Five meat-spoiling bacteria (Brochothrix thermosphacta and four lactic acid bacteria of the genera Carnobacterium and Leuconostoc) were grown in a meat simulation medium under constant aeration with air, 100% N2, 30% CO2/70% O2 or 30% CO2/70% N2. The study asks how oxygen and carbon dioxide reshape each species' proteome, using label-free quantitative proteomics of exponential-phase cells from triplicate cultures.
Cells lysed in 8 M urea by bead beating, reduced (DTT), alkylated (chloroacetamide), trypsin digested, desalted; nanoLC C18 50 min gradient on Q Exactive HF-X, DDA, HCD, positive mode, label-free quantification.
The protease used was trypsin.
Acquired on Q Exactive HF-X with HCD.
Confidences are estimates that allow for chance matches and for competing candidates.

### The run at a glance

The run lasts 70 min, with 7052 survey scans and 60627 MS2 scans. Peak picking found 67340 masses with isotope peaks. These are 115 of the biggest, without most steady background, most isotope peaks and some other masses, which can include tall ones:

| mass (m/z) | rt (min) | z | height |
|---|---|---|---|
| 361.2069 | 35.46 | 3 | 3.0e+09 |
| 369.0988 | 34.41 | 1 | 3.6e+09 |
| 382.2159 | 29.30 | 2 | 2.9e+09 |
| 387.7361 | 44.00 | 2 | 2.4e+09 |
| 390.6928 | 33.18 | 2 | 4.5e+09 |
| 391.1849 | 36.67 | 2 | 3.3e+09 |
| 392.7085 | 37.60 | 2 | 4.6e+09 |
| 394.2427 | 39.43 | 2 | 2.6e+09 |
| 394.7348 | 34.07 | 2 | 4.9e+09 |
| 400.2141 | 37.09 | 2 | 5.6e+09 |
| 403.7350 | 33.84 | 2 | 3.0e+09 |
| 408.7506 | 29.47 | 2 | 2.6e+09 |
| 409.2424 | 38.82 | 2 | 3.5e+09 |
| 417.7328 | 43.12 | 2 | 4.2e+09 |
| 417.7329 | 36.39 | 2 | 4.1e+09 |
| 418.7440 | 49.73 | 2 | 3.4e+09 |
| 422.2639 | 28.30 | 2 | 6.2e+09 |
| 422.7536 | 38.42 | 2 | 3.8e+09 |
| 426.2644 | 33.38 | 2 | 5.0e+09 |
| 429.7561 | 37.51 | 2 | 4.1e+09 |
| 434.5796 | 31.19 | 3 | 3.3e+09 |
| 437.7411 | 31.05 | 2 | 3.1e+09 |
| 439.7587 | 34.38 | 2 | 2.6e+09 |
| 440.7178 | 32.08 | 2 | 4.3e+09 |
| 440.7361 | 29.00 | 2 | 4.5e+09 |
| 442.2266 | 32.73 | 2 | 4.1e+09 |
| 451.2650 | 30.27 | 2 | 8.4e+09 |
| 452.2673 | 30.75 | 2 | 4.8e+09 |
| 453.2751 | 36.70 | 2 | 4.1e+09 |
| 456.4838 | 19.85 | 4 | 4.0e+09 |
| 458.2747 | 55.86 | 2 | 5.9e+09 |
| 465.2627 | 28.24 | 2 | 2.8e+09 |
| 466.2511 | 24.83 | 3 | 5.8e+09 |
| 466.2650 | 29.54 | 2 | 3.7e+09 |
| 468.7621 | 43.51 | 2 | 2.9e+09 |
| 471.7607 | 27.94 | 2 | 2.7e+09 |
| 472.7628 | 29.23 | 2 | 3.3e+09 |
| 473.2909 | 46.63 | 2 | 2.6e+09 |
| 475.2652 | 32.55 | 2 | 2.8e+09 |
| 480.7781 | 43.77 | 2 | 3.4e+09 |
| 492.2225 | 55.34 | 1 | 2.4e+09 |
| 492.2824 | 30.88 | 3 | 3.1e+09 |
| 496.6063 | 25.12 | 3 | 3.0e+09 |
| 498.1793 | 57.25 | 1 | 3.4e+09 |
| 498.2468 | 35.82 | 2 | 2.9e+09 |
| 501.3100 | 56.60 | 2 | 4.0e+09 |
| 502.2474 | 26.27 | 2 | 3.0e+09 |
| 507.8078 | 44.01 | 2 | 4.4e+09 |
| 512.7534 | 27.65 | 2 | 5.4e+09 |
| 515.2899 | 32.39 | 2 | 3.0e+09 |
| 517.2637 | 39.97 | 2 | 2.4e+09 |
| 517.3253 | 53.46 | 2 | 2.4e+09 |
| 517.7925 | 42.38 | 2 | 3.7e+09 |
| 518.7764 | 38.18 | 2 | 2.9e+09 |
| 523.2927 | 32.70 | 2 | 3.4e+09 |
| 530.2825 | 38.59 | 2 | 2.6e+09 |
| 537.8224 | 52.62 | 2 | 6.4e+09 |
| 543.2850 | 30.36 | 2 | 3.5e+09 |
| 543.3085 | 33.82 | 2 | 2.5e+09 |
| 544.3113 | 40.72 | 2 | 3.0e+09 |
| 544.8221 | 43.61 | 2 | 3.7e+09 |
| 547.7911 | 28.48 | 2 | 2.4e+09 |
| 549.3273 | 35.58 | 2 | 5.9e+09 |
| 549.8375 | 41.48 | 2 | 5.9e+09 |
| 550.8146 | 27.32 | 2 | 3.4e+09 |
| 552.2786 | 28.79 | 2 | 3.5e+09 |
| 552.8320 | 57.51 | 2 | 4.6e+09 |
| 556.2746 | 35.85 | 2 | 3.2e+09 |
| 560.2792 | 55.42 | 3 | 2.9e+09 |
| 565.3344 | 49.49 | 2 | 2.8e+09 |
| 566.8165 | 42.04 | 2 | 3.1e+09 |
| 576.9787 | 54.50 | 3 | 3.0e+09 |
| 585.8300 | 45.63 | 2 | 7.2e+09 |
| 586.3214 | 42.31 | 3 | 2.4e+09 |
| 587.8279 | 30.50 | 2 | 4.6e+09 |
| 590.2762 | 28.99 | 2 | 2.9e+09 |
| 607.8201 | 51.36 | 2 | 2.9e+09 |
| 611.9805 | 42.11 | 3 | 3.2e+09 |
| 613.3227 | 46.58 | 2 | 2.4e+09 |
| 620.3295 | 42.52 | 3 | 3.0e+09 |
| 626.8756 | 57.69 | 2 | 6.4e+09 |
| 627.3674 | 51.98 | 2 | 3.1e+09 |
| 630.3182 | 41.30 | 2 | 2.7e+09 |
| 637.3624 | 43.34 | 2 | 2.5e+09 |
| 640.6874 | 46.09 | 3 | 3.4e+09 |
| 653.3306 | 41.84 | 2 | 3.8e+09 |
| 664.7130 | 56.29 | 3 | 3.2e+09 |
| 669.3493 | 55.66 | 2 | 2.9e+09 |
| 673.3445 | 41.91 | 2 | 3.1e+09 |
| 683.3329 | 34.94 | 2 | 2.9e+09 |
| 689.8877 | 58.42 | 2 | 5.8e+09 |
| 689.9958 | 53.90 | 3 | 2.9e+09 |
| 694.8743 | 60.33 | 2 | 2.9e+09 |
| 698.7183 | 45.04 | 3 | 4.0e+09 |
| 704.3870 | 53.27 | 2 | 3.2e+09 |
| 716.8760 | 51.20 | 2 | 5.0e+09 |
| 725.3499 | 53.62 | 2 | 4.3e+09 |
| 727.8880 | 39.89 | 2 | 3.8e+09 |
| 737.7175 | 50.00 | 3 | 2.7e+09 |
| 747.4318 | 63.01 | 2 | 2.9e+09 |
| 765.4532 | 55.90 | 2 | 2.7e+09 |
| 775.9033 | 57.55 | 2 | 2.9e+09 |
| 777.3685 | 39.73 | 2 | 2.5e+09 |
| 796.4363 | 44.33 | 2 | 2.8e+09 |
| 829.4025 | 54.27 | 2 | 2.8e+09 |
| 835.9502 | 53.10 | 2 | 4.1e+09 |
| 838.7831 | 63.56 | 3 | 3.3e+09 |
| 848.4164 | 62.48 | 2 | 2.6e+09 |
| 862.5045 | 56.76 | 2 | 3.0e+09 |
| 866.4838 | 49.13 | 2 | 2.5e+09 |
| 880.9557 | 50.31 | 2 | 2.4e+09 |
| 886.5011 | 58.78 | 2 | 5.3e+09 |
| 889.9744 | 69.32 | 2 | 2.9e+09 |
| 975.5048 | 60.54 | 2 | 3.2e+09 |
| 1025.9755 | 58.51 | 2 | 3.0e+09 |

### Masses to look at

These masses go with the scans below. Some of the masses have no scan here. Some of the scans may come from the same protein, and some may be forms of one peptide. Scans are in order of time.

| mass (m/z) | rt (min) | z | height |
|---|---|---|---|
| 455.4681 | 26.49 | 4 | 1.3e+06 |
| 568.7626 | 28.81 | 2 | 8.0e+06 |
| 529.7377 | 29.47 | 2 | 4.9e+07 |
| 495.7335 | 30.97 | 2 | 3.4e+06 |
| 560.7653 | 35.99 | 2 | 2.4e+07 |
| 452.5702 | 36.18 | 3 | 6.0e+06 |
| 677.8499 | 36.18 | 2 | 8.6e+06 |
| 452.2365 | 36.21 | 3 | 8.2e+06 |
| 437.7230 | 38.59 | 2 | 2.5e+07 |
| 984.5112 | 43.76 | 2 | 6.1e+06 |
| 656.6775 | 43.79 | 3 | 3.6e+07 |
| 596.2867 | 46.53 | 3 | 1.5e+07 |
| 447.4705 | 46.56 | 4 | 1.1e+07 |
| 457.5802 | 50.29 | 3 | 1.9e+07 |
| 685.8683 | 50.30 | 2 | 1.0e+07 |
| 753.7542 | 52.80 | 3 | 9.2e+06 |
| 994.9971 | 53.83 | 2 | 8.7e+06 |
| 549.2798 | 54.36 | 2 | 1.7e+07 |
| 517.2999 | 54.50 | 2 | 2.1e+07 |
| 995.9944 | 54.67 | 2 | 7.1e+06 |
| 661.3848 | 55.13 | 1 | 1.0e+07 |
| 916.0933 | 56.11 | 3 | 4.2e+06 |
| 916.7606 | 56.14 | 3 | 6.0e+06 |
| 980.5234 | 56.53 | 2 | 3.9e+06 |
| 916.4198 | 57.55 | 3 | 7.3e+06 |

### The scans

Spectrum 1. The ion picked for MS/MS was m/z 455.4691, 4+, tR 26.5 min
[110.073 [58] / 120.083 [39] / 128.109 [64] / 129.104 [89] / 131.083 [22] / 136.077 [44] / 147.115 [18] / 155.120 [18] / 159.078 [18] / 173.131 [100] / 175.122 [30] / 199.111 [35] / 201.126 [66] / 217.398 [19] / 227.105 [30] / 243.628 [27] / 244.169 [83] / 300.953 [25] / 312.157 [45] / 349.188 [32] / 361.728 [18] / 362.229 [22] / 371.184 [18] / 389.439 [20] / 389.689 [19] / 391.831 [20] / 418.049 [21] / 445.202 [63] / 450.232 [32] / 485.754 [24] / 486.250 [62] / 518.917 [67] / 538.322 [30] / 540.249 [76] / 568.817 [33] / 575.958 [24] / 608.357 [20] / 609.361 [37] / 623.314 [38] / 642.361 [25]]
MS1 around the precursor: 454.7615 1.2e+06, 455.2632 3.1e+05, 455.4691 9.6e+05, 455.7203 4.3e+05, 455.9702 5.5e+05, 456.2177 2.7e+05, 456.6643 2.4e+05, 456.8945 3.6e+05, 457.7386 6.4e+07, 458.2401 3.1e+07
Assignment: VTPEQM[Oxidation]M[Oxidation]AYIHHSSR, 99%
Peak identities: [(110.073, "H immonium"), (136.077, "Y immonium"), (173.131, "a2"), (175.122, "y1"), (201.126, "b2"), (243.628, "y4^2+"), (312.157, "y5^2+"), (349.188, "y3"), (450.232, "y7^2+"), (485.754, "y8^2+"), (486.250, "y4"), (540.249, "y13^3+"), (623.314, "y5")]

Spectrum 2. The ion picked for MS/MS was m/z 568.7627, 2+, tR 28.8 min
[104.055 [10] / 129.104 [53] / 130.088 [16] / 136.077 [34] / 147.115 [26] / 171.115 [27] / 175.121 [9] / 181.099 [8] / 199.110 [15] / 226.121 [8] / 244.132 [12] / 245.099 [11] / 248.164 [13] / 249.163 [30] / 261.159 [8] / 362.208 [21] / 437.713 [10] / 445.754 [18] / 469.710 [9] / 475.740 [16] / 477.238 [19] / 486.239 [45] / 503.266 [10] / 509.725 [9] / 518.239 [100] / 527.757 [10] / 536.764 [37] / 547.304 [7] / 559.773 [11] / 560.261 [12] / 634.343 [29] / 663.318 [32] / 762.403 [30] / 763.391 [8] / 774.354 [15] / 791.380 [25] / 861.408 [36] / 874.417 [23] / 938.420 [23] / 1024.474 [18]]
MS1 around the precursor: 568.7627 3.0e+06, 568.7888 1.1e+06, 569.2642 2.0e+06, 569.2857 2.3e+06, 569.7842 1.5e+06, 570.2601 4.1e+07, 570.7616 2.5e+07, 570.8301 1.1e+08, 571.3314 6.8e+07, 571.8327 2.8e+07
Assignment: TPM[Oxidation]QWDNTK, 99%
Peak identities: [(104.055, "M immonium"), (129.104, "y1-18"), (130.088, "y1-17"), (147.115, "y1"), (171.115, "a2"), (181.099, "b2-18"), (199.110, "b2"), (245.099, "internal-PM[Oxidation]"), (248.164, "y2"), (362.208, "y3"), (437.713, "y7-64^2+"), (469.710, "y7^2+"), (477.238, "y4"), (486.239, "y8-64^2+"), (509.725, "y8-17^2+"), (518.239, "y8^2+"), (536.764, "prec-64^2+"), (663.318, "y5"), (774.354, "y6-17"), (791.380, "y6"), (874.417, "y7-64"), (938.420, "y7")]

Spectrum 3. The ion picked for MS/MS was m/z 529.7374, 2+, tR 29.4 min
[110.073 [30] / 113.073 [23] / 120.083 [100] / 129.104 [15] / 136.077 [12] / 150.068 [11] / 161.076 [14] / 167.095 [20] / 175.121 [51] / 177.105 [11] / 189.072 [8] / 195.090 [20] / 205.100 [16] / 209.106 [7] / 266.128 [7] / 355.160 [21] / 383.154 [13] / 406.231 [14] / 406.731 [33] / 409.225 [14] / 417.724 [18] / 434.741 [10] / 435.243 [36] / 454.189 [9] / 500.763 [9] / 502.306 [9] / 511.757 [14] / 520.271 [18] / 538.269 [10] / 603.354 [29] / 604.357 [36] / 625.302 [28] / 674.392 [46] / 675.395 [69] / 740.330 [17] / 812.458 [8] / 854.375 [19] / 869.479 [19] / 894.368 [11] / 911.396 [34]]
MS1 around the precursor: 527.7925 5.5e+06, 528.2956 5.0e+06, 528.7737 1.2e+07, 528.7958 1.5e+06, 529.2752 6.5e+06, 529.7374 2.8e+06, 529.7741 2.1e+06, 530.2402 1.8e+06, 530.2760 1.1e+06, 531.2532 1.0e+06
Assignment: FGNDSEAYR, 99%
Peak identities: [(120.083, "F immonium"), (136.077, "Y immonium"), (175.121, "y1"), (177.105, "a2"), (205.100, "b2"), (409.225, "y3"), (538.269, "y4"), (625.302, "y5"), (740.330, "y6"), (854.375, "y7"), (894.368, "y8-17"), (911.396, "y8")]
Another precursor seems to contribute: GMGHATLVDR (2+), giving b2 189.072, b4 383.154, b5 454.189, y4 502.306, y5 603.354, y6 674.392

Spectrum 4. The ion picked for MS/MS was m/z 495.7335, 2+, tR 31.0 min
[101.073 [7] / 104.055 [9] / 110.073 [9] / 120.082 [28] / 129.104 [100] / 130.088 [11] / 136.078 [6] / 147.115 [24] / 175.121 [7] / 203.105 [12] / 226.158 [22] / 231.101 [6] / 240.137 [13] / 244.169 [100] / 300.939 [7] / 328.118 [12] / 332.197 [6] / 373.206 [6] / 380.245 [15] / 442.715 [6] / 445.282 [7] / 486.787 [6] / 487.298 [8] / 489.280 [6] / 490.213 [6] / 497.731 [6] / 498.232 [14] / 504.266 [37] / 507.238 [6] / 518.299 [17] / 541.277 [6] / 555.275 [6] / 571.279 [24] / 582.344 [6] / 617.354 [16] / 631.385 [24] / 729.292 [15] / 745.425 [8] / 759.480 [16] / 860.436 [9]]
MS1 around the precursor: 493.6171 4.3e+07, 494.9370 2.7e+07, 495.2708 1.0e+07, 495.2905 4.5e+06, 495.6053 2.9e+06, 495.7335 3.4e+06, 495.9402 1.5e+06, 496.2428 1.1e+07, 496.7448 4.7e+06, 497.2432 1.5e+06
Assignment: QSGFPDDPK, 90%
Peak identities: [(101.073, "a1"), (120.082, "F immonium"), (129.104, "y1-18"), (130.088, "y1-17"), (147.115, "y1"), (244.169, "y2"), (571.279, "y5"), (729.292, "b7-18")]

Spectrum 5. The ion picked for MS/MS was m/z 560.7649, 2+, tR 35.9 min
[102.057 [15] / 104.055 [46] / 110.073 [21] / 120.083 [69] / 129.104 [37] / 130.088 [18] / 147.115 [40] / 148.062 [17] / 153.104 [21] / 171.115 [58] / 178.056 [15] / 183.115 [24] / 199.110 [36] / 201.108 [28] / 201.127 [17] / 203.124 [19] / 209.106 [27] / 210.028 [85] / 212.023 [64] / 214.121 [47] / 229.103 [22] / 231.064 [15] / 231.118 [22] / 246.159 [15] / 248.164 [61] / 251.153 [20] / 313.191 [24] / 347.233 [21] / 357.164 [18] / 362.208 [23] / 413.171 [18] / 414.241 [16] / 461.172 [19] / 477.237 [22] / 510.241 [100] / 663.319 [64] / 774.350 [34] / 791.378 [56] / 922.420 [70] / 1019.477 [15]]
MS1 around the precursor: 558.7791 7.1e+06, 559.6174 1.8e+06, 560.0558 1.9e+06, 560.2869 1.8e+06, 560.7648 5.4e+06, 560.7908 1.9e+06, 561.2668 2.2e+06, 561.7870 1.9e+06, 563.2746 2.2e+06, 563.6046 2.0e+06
Compared with scan 2, this peptide measures about 16.00 Da lighter. The peaks in common include scan 2's b2, y1, y2, y3, y4, y5 and y6. Shifted by that mass, divided by the ion's charge: that scan's y7 to 922.420, y8^2+ to 510.241.
Assignment: TPMQWDNTK, 99%
Peak identities: [(104.055, "M immonium"), (129.104, "y1-18"), (130.088, "y1-17"), (147.115, "y1"), (171.115, "a2"), (199.110, "b2"), (201.108, "internal-PM-28"), (229.103, "internal-PM"), (248.164, "y2"), (357.164, "internal-PMQ"), (362.208, "y3"), (477.237, "y4"), (510.241, "y8^2+"), (663.319, "y5"), (774.350, "y6-17"), (791.378, "y6"), (922.420, "y7"), (1019.477, "y8")]

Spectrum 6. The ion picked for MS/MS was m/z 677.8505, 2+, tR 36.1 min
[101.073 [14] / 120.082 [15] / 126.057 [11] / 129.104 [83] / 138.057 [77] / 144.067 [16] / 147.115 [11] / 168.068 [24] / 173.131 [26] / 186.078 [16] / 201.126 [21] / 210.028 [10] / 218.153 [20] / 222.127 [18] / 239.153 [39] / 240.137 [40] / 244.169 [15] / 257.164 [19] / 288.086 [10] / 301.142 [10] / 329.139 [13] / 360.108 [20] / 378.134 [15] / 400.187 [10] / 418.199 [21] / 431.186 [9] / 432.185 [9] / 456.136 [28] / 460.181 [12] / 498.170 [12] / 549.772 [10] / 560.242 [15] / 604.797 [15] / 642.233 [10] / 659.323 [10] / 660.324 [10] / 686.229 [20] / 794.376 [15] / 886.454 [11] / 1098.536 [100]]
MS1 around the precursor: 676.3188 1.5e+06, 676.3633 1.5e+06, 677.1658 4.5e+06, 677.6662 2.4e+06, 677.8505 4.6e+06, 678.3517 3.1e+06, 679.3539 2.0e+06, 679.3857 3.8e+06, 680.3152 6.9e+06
Assignment: KQPDLNWDNPK, 99%
Peak identities: [(101.073, "Q immonium"), (129.104, "y1-18"), (147.115, "y1"), (239.153, "b2-18"), (240.137, "b2-17"), (244.169, "y2"), (257.164, "b2"), (549.772, "y9^2+"), (604.797, "b10^2+"), (659.323, "y5"), (886.454, "y7"), (1098.536, "y9")]

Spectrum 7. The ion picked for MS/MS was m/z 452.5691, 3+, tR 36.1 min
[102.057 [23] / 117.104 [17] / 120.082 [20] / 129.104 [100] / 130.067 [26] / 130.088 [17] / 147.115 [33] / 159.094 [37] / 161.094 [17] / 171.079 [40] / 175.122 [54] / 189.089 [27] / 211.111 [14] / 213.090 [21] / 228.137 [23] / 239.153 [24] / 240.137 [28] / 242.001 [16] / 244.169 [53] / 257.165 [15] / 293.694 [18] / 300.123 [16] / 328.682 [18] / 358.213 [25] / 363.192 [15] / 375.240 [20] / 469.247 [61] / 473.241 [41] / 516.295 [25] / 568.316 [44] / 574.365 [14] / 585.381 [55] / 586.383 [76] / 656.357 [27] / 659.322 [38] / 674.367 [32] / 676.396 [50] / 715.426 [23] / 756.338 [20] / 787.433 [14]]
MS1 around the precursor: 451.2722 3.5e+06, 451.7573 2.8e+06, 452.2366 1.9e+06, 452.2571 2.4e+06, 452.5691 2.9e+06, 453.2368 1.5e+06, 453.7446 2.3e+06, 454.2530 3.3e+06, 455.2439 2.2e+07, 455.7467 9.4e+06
Assignment: KQPDLNWDNPK picked at isotope +1, 99%
Peak identities: [(120.082, "b2-18^2+"), (129.104, "y1-18"), (130.088, "y1-17"), (147.115, "y1"), (159.094, "W immonium"), (239.153, "b2-18"), (240.137, "b2-17"), (244.169, "y2"), (257.165, "b2"), (358.213, "y3"), (469.247, "b4"), (473.241, "y4"), (659.322, "y5"), (756.338, "y6-17")]

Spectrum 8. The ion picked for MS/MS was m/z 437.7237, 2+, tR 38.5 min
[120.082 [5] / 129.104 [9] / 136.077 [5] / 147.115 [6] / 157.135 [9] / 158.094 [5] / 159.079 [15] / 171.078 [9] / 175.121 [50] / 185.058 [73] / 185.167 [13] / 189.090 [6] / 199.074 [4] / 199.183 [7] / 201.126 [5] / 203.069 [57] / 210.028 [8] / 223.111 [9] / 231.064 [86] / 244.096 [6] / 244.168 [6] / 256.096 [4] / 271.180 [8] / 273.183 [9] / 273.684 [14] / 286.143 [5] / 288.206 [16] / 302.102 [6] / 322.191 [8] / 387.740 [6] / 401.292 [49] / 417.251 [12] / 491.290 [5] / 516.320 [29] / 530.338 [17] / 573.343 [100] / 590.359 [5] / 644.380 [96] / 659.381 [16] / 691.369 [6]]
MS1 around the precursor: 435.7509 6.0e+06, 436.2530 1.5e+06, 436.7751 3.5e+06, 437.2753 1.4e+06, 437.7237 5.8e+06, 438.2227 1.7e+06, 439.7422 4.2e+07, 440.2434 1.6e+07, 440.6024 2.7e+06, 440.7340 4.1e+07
Assignment: DDAGDILR, 99%
Peak identities: [(158.094, "y1-17"), (175.121, "y1"), (203.069, "a2"), (231.064, "b2"), (244.096, "internal-DAG"), (271.180, "y2-17"), (286.143, "internal-GDI"), (288.206, "y2"), (302.102, "b3"), (401.292, "y3"), (516.320, "y4"), (573.343, "y5"), (644.380, "y6")]

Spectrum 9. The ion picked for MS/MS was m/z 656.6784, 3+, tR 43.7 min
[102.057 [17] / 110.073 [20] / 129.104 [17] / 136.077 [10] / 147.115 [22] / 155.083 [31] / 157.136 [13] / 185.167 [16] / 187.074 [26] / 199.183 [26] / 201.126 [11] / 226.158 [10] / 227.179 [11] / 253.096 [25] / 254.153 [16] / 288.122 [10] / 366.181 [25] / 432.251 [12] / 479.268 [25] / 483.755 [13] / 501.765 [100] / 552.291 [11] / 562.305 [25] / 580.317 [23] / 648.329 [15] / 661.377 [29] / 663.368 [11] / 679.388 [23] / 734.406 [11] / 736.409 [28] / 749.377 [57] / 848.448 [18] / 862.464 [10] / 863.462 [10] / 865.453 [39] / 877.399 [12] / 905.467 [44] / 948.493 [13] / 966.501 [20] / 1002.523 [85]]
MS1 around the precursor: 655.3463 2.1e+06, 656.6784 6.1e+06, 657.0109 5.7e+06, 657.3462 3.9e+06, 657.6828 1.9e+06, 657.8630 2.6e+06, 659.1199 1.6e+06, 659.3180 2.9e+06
Assignment: HDIITVGETPGVTTDDAVK, 99%
Peak identities: [(102.057, "E immonium"), (110.073, "H immonium"), (129.104, "y1-18"), (147.115, "y1"), (155.083, "internal-PG"), (187.074, "internal-GE"), (199.183, "internal-II-28"), (201.126, "internal-TV"), (227.179, "internal-II"), (253.096, "b2"), (254.153, "internal-PGV"), (288.122, "internal-GET"), (366.181, "b3"), (432.251, "y4"), (479.268, "b4"), (483.755, "b9^2+"), (501.765, "y10^2+"), (552.291, "y11^2+"), (562.305, "b5-18"), (580.317, "b5"), (648.329, "y6"), (661.377, "b6-18"), (679.388, "b6"), (736.409, "b7"), (749.377, "y7"), (848.448, "y8"), (865.453, "b8"), (905.467, "y9"), (948.493, "b9-18"), (966.501, "b9"), (1002.523, "y10")]

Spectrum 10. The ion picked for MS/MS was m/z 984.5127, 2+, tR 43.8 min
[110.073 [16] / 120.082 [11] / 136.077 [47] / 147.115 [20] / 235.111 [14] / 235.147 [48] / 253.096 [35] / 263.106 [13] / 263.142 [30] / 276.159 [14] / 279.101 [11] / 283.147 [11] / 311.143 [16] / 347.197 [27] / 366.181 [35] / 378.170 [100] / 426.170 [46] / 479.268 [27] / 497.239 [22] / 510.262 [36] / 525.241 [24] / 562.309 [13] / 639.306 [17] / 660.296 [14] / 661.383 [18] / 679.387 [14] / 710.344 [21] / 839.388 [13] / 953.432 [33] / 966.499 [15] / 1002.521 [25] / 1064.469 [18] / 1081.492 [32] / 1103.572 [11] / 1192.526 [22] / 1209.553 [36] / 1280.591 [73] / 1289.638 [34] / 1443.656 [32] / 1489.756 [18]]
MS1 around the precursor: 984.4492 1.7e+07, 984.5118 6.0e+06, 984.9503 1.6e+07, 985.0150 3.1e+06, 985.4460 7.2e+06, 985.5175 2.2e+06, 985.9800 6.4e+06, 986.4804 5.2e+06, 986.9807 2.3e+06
The same neutral mass as scan 9, in a different charge state and at about the same time. The peaks in common include scan 9's b2, b3, b4, b6, b9, y1 and y10.
Assignment: HDIITVGETPGVTTDDAVK, 90%
Peak identities: [(110.073, "H immonium"), (147.115, "y1"), (253.096, "b2"), (366.181, "b3"), (479.268, "b4"), (562.309, "b5-18"), (679.387, "b6"), (966.499, "b9"), (1002.521, "y10"), (1103.572, "y11"), (1289.638, "y13"), (1489.756, "y15")]

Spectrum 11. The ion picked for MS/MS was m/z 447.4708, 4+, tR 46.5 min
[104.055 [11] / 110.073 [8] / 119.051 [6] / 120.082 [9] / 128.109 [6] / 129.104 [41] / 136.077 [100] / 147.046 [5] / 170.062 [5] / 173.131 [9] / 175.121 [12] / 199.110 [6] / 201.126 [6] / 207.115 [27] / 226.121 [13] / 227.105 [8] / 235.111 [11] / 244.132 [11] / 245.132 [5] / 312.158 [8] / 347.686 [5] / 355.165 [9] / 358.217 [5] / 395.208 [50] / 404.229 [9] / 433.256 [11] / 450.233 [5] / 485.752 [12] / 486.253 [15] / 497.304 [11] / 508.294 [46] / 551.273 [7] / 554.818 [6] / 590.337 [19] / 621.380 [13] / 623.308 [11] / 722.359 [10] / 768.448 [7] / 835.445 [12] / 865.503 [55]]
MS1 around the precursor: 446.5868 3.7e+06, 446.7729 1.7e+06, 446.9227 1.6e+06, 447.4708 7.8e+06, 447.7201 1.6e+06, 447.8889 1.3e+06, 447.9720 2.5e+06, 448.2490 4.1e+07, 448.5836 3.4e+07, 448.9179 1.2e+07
Compared with scan 1, the neutral mass is about 31.99 Da lighter. Recurring here: that scan's b2, y1, y4, y5, y5^2+, y7^2+ and y8^2+.
Assignment: VTPEQMMAYIHHSSR, 90%
Peak identities: [(104.055, "M immonium"), (110.073, "H immonium"), (136.077, "Y immonium"), (173.131, "a2"), (175.121, "y1"), (201.126, "b2"), (235.111, "y4-17^2+"), (312.158, "y5^2+"), (355.165, "internal-PEQ"), (450.233, "y7^2+"), (485.752, "y8^2+"), (486.253, "y4"), (551.273, "y9^2+"), (623.308, "y5")]
Another precursor seems to contribute: YADKPFLLGYR (3+), giving y3 395.208, y4 508.294, y5 621.380, b6 722.359, y6 768.448, b7 835.445, y7 865.503

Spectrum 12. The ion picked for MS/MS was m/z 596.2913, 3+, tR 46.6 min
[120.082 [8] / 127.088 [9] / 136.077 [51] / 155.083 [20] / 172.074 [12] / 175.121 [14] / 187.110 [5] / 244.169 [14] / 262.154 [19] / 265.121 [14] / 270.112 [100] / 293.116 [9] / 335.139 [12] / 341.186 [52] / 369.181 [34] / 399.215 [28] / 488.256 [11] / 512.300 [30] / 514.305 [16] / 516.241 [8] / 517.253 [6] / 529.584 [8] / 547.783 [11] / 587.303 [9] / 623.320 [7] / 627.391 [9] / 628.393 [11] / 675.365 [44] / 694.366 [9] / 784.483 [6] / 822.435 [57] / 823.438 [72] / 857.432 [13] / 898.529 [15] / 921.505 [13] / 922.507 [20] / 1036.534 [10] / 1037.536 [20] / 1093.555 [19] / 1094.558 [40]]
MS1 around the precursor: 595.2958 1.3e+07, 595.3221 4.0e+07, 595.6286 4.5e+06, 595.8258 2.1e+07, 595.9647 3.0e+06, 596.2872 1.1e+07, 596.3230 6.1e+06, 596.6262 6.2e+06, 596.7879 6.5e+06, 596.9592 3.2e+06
Assignment: VTPEQMMAYIHHSSR, 60%
Peak identities: [(136.077, "Y immonium"), (175.121, "y1"), (262.154, "y2")]

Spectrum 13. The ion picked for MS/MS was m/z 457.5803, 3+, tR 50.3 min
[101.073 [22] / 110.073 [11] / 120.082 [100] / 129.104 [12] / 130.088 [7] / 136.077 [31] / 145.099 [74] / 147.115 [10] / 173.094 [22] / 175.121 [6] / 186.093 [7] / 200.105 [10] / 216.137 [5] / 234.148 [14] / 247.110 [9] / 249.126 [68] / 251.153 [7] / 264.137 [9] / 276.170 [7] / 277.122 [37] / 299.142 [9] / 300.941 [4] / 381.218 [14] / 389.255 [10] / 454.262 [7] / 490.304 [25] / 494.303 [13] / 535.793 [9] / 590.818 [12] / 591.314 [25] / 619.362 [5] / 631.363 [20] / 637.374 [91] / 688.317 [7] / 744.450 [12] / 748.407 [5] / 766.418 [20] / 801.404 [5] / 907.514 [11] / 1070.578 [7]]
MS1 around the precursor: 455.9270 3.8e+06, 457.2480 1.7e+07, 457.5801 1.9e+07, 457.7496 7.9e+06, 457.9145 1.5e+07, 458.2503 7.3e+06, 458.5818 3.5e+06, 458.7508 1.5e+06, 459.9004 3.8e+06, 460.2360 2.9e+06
Assignment: TAQYYLHLFSK, 99%
Peak identities: [(101.073, "Q immonium"), (110.073, "H immonium"), (120.082, "F immonium"), (129.104, "y1-18"), (130.088, "y1-17"), (136.077, "Y immonium"), (145.099, "a2"), (147.115, "y1"), (173.094, "b2"), (200.105, "internal-AQ"), (216.137, "y2-18"), (234.148, "y2"), (251.153, "internal-LH"), (381.218, "y3"), (454.262, "y7^2+"), (494.303, "y4"), (535.793, "y8^2+"), (590.818, "y9-18^2+"), (591.314, "y9-17^2+"), (631.363, "y5"), (744.450, "y6"), (907.514, "y7"), (1070.578, "y8")]
Another precursor seems to contribute: FEFTLTR (2+), giving y1 175.121, y2 276.170, b2 277.122, y3 389.255, y4 490.304, y5 637.374, y6 766.418

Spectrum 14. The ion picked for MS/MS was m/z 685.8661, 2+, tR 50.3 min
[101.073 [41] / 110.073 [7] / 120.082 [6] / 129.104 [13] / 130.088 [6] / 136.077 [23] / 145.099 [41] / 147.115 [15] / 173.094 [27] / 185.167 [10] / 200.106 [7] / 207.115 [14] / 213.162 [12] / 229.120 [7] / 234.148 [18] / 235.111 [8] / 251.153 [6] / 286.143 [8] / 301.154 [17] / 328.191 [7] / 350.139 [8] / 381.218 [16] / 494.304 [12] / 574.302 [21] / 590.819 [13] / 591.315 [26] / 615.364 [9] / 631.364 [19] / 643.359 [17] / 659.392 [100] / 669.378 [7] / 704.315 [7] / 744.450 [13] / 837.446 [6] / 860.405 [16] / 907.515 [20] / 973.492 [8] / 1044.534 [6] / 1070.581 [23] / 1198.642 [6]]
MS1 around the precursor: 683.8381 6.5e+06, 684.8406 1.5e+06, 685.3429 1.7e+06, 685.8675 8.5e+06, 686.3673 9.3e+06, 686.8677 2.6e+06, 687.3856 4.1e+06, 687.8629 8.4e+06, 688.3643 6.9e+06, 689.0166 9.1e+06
Same neutral mass as scan 13, at another charge and at about the same time. The peaks in common include that scan's y1, y2, y3, y4, y5, y6, y7 and y8.
Assignment: TAQYYLHLFSK, 99%
Peak identities: [(101.073, "Q immonium"), (110.073, "H immonium"), (120.082, "F immonium"), (129.104, "y1-18"), (130.088, "y1-17"), (136.077, "Y immonium"), (145.099, "a2"), (147.115, "y1"), (173.094, "b2"), (200.106, "internal-AQ"), (207.115, "internal-FS-28"), (234.148, "y2"), (235.111, "internal-FS"), (251.153, "internal-LH"), (301.154, "b3"), (381.218, "y3"), (494.304, "y4"), (590.819, "y9-18^2+"), (591.315, "y9-17^2+"), (631.364, "y5"), (744.450, "y6"), (860.405, "b7-17"), (907.515, "y7"), (973.492, "b8-17"), (1070.581, "y8"), (1198.642, "y9")]

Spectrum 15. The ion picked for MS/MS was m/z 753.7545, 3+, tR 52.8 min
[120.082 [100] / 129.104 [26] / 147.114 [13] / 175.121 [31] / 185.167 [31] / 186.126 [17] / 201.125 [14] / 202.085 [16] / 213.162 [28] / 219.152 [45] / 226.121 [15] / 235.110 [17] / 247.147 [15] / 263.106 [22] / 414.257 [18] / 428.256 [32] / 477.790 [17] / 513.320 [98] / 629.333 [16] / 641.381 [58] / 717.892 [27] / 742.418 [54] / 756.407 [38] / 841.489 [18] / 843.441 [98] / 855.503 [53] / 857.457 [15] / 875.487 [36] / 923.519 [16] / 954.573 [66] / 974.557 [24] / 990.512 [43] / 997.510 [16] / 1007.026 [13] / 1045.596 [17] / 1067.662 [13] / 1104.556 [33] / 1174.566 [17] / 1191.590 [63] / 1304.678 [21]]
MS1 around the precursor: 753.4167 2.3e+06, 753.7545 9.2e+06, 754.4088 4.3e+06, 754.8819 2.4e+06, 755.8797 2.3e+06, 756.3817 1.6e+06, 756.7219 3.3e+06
Assignment: IGKDSQLLVISNFSDQPQIR picked at isotope +1, 99%
Peak identities: [(120.082, "F immonium"), (175.121, "y1"), (185.167, "internal-LV-28"), (186.126, "internal-GK"), (201.125, "internal-IS"), (202.085, "internal-SN"), (213.162, "internal-LV"), (226.121, "internal-QP"), (235.110, "internal-FS"), (428.256, "b8^2+"), (477.790, "b9^2+"), (513.320, "y4"), (629.333, "b6"), (641.381, "y5"), (742.418, "b7"), (756.407, "y6"), (843.441, "y7"), (855.503, "b8"), (954.573, "b9"), (990.512, "y8"), (1067.662, "b10"), (1104.556, "y9"), (1174.566, "y10-17"), (1191.590, "y10"), (1304.678, "y11")]

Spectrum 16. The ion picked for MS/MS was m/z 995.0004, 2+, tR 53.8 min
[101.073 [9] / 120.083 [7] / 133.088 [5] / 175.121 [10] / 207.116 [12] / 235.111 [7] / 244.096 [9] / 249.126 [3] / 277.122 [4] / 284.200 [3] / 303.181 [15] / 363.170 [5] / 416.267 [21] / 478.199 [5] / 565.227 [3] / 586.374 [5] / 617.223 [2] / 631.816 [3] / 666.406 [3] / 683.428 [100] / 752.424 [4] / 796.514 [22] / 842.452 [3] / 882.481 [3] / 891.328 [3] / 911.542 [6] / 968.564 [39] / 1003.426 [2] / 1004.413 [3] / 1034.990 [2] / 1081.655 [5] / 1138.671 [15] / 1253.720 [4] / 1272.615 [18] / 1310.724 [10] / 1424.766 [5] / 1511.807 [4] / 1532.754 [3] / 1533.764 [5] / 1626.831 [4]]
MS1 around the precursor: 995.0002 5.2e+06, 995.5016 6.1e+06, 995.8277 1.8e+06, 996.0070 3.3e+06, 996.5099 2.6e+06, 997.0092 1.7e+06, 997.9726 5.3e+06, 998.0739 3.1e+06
Assignment: SFQDSNGDGIGDIPGIIQR, 99%
Peak identities: [(101.073, "Q immonium"), (120.083, "F immonium"), (175.121, "y1"), (207.116, "a2"), (235.111, "b2"), (244.096, "internal-QD"), (284.200, "internal-GII"), (303.181, "y2"), (363.170, "b3"), (416.267, "y3"), (478.199, "b4"), (565.227, "b5"), (586.374, "y5"), (666.406, "y6-17"), (683.428, "y6"), (796.514, "y7"), (891.328, "b9-17"), (911.542, "y8"), (968.564, "y9"), (1003.426, "b10-18"), (1004.413, "b10-17"), (1081.655, "y10"), (1138.671, "y11"), (1310.724, "y13"), (1424.766, "y14"), (1511.807, "y15"), (1626.831, "y16")]

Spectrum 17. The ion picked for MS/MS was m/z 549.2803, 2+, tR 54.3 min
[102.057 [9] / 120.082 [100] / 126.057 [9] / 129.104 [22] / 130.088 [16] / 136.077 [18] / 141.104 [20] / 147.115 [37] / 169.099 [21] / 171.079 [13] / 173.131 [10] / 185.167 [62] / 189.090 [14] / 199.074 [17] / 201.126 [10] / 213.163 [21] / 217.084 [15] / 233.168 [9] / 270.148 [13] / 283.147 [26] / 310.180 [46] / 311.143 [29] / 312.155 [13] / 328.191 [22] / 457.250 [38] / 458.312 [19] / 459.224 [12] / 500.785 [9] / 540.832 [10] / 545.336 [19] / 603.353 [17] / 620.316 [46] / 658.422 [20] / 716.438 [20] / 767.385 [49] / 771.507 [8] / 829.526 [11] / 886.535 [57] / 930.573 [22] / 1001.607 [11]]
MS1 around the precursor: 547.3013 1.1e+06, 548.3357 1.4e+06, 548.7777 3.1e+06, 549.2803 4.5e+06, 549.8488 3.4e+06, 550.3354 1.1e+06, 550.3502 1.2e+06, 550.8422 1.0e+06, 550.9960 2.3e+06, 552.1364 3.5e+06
Assignment: ESIFYFYK picked at isotope +1, 99%
Peak identities: [(102.057, "a1"), (120.082, "F immonium"), (129.104, "y1-18"), (130.088, "y1-17"), (136.077, "Y immonium"), (147.115, "y1"), (173.131, "internal-SI-28"), (189.090, "a2"), (199.074, "b2-18"), (201.126, "internal-SI"), (217.084, "b2"), (283.147, "internal-FY-28"), (310.180, "y2"), (311.143, "internal-FY"), (312.155, "b3-18"), (457.250, "y3"), (620.316, "y4"), (767.385, "y5")]

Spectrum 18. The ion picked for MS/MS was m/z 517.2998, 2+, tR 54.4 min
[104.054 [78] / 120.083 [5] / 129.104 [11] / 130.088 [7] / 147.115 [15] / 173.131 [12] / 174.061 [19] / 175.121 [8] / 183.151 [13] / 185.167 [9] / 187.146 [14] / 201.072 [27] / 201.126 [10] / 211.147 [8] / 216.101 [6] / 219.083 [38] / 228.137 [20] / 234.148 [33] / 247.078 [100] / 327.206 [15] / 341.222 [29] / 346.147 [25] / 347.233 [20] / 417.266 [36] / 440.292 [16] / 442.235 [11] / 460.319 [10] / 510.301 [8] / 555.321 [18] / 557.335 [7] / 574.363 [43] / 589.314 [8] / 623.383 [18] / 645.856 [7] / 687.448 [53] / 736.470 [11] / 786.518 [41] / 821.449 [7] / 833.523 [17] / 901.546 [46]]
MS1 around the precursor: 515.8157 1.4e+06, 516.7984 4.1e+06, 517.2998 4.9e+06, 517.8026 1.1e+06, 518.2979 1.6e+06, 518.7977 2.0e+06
Assignment: MDVINLISK picked at isotope +1, 99%
Peak identities: [(104.054, "M immonium"), (129.104, "y1-18"), (130.088, "y1-17"), (147.115, "y1"), (173.131, "internal-IS-28"), (201.126, "internal-IS"), (219.083, "a2"), (228.137, "internal-IN"), (234.148, "y2"), (247.078, "b2"), (327.206, "internal-VIN"), (341.222, "internal-INL"), (346.147, "b3"), (347.233, "y3"), (440.292, "internal-VINL"), (442.235, "internal-DVIN"), (460.319, "y4"), (557.335, "y5-17"), (574.363, "y5"), (687.448, "y6"), (786.518, "y7"), (901.546, "y8")]

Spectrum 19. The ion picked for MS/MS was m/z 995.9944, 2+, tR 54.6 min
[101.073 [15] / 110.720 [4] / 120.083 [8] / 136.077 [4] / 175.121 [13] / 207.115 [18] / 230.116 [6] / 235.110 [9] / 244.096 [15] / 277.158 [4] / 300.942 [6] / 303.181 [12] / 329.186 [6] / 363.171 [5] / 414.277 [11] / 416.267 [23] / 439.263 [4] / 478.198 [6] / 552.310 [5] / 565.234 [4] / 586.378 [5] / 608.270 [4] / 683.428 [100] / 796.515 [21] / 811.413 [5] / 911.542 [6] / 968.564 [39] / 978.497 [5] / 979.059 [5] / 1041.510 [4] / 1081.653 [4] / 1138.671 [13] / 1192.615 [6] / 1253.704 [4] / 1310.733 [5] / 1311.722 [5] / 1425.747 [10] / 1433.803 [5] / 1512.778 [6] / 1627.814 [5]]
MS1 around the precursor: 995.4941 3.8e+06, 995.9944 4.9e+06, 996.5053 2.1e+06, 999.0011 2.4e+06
Assignment: SFQDSN[Deamidated]GDGIGDIPGIIQR picked at isotope +1, 90%
Peak identities: [(101.073, "Q immonium"), (120.083, "F immonium"), (175.121, "y1"), (207.115, "a2"), (235.110, "b2"), (244.096, "internal-QD"), (303.181, "y2"), (363.171, "b3"), (416.267, "y3"), (478.198, "b4"), (565.234, "b5"), (586.378, "y5"), (683.428, "y6"), (796.515, "y7"), (911.542, "y8"), (968.564, "y9"), (1081.653, "y10"), (1138.671, "y11"), (1253.704, "y12"), (1310.733, "y13"), (1425.747, "y14"), (1512.778, "y15"), (1627.814, "y16")]

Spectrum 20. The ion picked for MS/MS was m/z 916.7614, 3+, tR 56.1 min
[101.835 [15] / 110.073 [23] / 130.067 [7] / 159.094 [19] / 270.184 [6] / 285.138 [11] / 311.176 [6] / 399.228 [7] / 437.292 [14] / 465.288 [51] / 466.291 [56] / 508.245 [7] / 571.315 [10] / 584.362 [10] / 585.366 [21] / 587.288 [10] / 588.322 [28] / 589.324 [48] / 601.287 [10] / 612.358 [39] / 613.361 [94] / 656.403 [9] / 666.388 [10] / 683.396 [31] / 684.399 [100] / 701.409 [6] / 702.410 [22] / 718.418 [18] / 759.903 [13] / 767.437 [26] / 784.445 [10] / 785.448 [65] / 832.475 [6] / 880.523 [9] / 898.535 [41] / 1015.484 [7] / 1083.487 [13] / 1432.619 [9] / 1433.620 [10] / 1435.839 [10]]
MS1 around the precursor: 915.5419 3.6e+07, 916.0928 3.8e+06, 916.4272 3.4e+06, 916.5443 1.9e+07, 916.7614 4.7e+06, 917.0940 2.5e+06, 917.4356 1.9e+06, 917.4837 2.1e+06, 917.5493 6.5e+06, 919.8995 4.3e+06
Assignment: NPVNGHAPNNWLSDFGGSAWEYDAK picked at isotope +2, 60%
Peak identities: [(110.073, "H immonium"), (159.094, "W immonium"), (311.176, "b3"), (508.245, "b10^2+"), (601.287, "b11^2+"), (1015.484, "b10"), (1083.487, "y10"), (1432.619, "y13"), (1433.620, "y13 isotope")]

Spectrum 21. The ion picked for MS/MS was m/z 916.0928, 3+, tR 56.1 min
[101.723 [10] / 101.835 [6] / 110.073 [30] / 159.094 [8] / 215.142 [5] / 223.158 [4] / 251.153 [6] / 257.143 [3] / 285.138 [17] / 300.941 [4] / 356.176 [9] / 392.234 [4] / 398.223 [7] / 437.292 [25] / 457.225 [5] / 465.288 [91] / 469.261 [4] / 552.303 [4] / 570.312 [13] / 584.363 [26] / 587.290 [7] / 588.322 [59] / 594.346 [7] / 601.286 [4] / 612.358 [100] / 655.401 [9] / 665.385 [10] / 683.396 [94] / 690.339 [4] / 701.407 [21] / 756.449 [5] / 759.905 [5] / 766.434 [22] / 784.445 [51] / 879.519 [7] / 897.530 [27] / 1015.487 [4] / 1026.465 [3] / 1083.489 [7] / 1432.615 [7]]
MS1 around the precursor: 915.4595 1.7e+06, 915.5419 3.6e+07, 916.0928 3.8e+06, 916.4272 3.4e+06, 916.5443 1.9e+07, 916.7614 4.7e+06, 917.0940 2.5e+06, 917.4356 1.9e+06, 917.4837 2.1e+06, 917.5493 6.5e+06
Assignment: NPVNGHAPNNWLSDFGGSAWEYDAK, 90%
Peak identities: [(110.073, "H immonium"), (159.094, "W immonium"), (601.286, "b11^2+"), (690.339, "b7"), (1015.487, "b10"), (1026.465, "y9"), (1083.489, "y10"), (1432.615, "y13")]

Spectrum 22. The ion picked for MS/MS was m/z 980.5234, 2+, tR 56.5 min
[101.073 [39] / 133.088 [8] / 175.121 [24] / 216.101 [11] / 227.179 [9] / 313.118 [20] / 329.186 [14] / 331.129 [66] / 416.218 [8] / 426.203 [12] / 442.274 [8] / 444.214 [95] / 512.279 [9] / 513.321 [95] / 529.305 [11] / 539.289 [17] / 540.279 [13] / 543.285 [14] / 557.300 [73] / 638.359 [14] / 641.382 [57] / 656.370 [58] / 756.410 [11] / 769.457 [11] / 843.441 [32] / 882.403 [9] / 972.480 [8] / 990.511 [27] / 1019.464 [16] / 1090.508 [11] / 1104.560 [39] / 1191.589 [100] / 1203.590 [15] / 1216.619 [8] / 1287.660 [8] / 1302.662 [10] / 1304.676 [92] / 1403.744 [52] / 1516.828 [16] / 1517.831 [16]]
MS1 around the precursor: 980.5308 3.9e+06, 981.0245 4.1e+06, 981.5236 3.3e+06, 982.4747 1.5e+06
Assignment: DSQLLVISNFSDQPQIR, 99%
Peak identities: [(101.073, "Q immonium"), (175.121, "y1"), (216.101, "internal-SQ"), (227.179, "internal-LL"), (313.118, "b3-18"), (329.186, "internal-SQL"), (331.129, "b3"), (416.218, "a4"), (426.203, "b4-18"), (442.274, "internal-SQLL"), (444.214, "b4"), (513.321, "y4"), (529.305, "a5"), (539.289, "b5-18"), (540.279, "b5-17"), (557.300, "b5"), (638.359, "b6-18"), (641.382, "y5"), (656.370, "b6"), (756.410, "y6"), (769.457, "b7"), (843.441, "y7"), (990.511, "y8"), (1104.560, "y9"), (1191.589, "y10"), (1287.660, "y11-17"), (1304.676, "y11"), (1403.744, "y12"), (1516.828, "y13"), (1517.831, "y13 isotope")]

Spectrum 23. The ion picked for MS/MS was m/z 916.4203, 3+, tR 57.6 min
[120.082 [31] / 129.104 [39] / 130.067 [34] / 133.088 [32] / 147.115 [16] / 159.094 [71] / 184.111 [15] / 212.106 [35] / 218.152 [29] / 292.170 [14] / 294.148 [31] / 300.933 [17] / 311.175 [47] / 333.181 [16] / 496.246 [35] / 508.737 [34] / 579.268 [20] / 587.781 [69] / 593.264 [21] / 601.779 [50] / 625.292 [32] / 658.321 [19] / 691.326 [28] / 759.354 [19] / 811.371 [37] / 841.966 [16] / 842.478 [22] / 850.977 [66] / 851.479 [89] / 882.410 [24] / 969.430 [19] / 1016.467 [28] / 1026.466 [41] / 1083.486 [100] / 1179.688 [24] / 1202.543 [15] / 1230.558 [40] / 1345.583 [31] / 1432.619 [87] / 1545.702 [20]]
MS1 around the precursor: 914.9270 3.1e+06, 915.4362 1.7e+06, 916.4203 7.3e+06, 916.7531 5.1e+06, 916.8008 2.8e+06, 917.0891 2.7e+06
Assignment: DPVNGHAPNNWLSDFGGSAWEYDAK, 99%
Peak identities: [(120.082, "F immonium"), (129.104, "y1-18"), (147.115, "y1"), (159.094, "W immonium"), (184.111, "internal-PN-28"), (212.106, "internal-PN"), (218.152, "y2"), (294.148, "b3-18"), (311.175, "internal-PVN"), (333.181, "y3"), (496.246, "y4"), (508.737, "b10^2+"), (593.264, "b11-17^2+"), (601.779, "b11^2+"), (625.292, "y5"), (658.321, "b12^2+"), (691.326, "b7"), (759.354, "b14^2+"), (811.371, "y6"), (882.410, "y7"), (1016.467, "b10"), (1026.466, "y9"), (1083.486, "y10"), (1202.543, "b11"), (1230.558, "y11"), (1345.583, "y12"), (1432.619, "y13"), (1545.702, "y14")]

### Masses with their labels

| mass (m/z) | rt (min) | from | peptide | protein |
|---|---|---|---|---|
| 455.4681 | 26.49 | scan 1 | VTPEQM[Oxidation]M[Oxidation]AYIHHSSR | Alpha-glucosidase (A0ABS7V4R3) |
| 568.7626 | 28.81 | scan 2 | TPM[Oxidation]QWDNTK | Alpha-glucosidase (A0ABS7V4R3) |
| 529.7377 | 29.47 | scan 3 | FGNDSEAYR | Alpha-glucosidase (A0ABS7V4R3) |
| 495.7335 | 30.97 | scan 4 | QSGFPDDPK | Alpha-glucosidase (A0ABS7V4R3) |
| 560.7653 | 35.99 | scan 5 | TPMQWDNTK | Alpha-glucosidase (A0ABS7V4R3) |
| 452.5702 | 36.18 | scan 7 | KQPDLNWDNPK picked at isotope +1 | a variant or close relative of Alpha-glucosidase (A0ABS7V4R3) |
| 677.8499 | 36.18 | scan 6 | KQPDLNWDNPK | a variant or close relative of Alpha-glucosidase (A0ABS7V4R3) |
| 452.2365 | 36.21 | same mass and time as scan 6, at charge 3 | KQPDLNWDNPK | a variant or close relative of Alpha-glucosidase (A0ABS7V4R3) |
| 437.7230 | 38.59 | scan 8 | DDAGDILR | Alpha-glucosidase (A0ABS7V4R3) |
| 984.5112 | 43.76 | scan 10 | HDIITVGETPGVTTDDAVK | Alpha-glucosidase (A0ABS7V4R3) |
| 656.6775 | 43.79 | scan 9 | HDIITVGETPGVTTDDAVK | Alpha-glucosidase (A0ABS7V4R3) |
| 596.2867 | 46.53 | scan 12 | VTPEQMMAYIHHSSR (uncertain) | Alpha-glucosidase (A0ABS7V4R3), if the peptide is right |
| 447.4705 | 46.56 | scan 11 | VTPEQMMAYIHHSSR | Alpha-glucosidase (A0ABS7V4R3) |
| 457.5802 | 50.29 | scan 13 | TAQYYLHLFSK | Alpha-glucosidase (A0ABS7V4R3) |
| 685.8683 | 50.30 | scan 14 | TAQYYLHLFSK | Alpha-glucosidase (A0ABS7V4R3) |
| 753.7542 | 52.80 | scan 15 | IGKDSQLLVISNFSDQPQIR picked at isotope +1 | Alpha-glucosidase (A0ABS7V4R3) |
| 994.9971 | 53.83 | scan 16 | SFQDSNGDGIGDIPGIIQR | Alpha-glucosidase (A0ABS7V4R3) |
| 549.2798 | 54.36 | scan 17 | ESIFYFYK picked at isotope +1 | Alpha-glucosidase (A0ABS7V4R3) |
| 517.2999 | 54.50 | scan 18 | MDVINLISK picked at isotope +1 | Alpha-glucosidase (A0ABS7V4R3) |
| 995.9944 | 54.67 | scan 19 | SFQDSN[Deamidated]GDGIGDIPGIIQR picked at isotope +1 | Alpha-glucosidase (A0ABS7V4R3) |
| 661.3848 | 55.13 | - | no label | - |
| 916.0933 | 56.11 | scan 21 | NPVNGHAPNNWLSDFGGSAWEYDAK | Alpha-glucosidase (A0ABS7V4R3) |
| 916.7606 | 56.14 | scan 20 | NPVNGHAPNNWLSDFGGSAWEYDAK picked at isotope +2 (uncertain) | Alpha-glucosidase (A0ABS7V4R3), if the peptide is right |
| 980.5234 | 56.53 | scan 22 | DSQLLVISNFSDQPQIR | Alpha-glucosidase (A0ABS7V4R3) |
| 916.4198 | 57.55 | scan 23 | DPVNGHAPNNWLSDFGGSAWEYDAK | Alpha-glucosidase (A0ABS7V4R3) (or a close relative) |

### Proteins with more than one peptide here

- Scans 1, 2, 3, 4, 5, 6, 7, 8, 9, 10, 11, 13, 14, 15, 16, 17, 18, 19, 21, 22 and 23: 15 peptides of Alpha-glucosidase (KIJ07_08160, A0ABS7V4R3) or of its close relatives. Scans 12 and 20 may belong here too.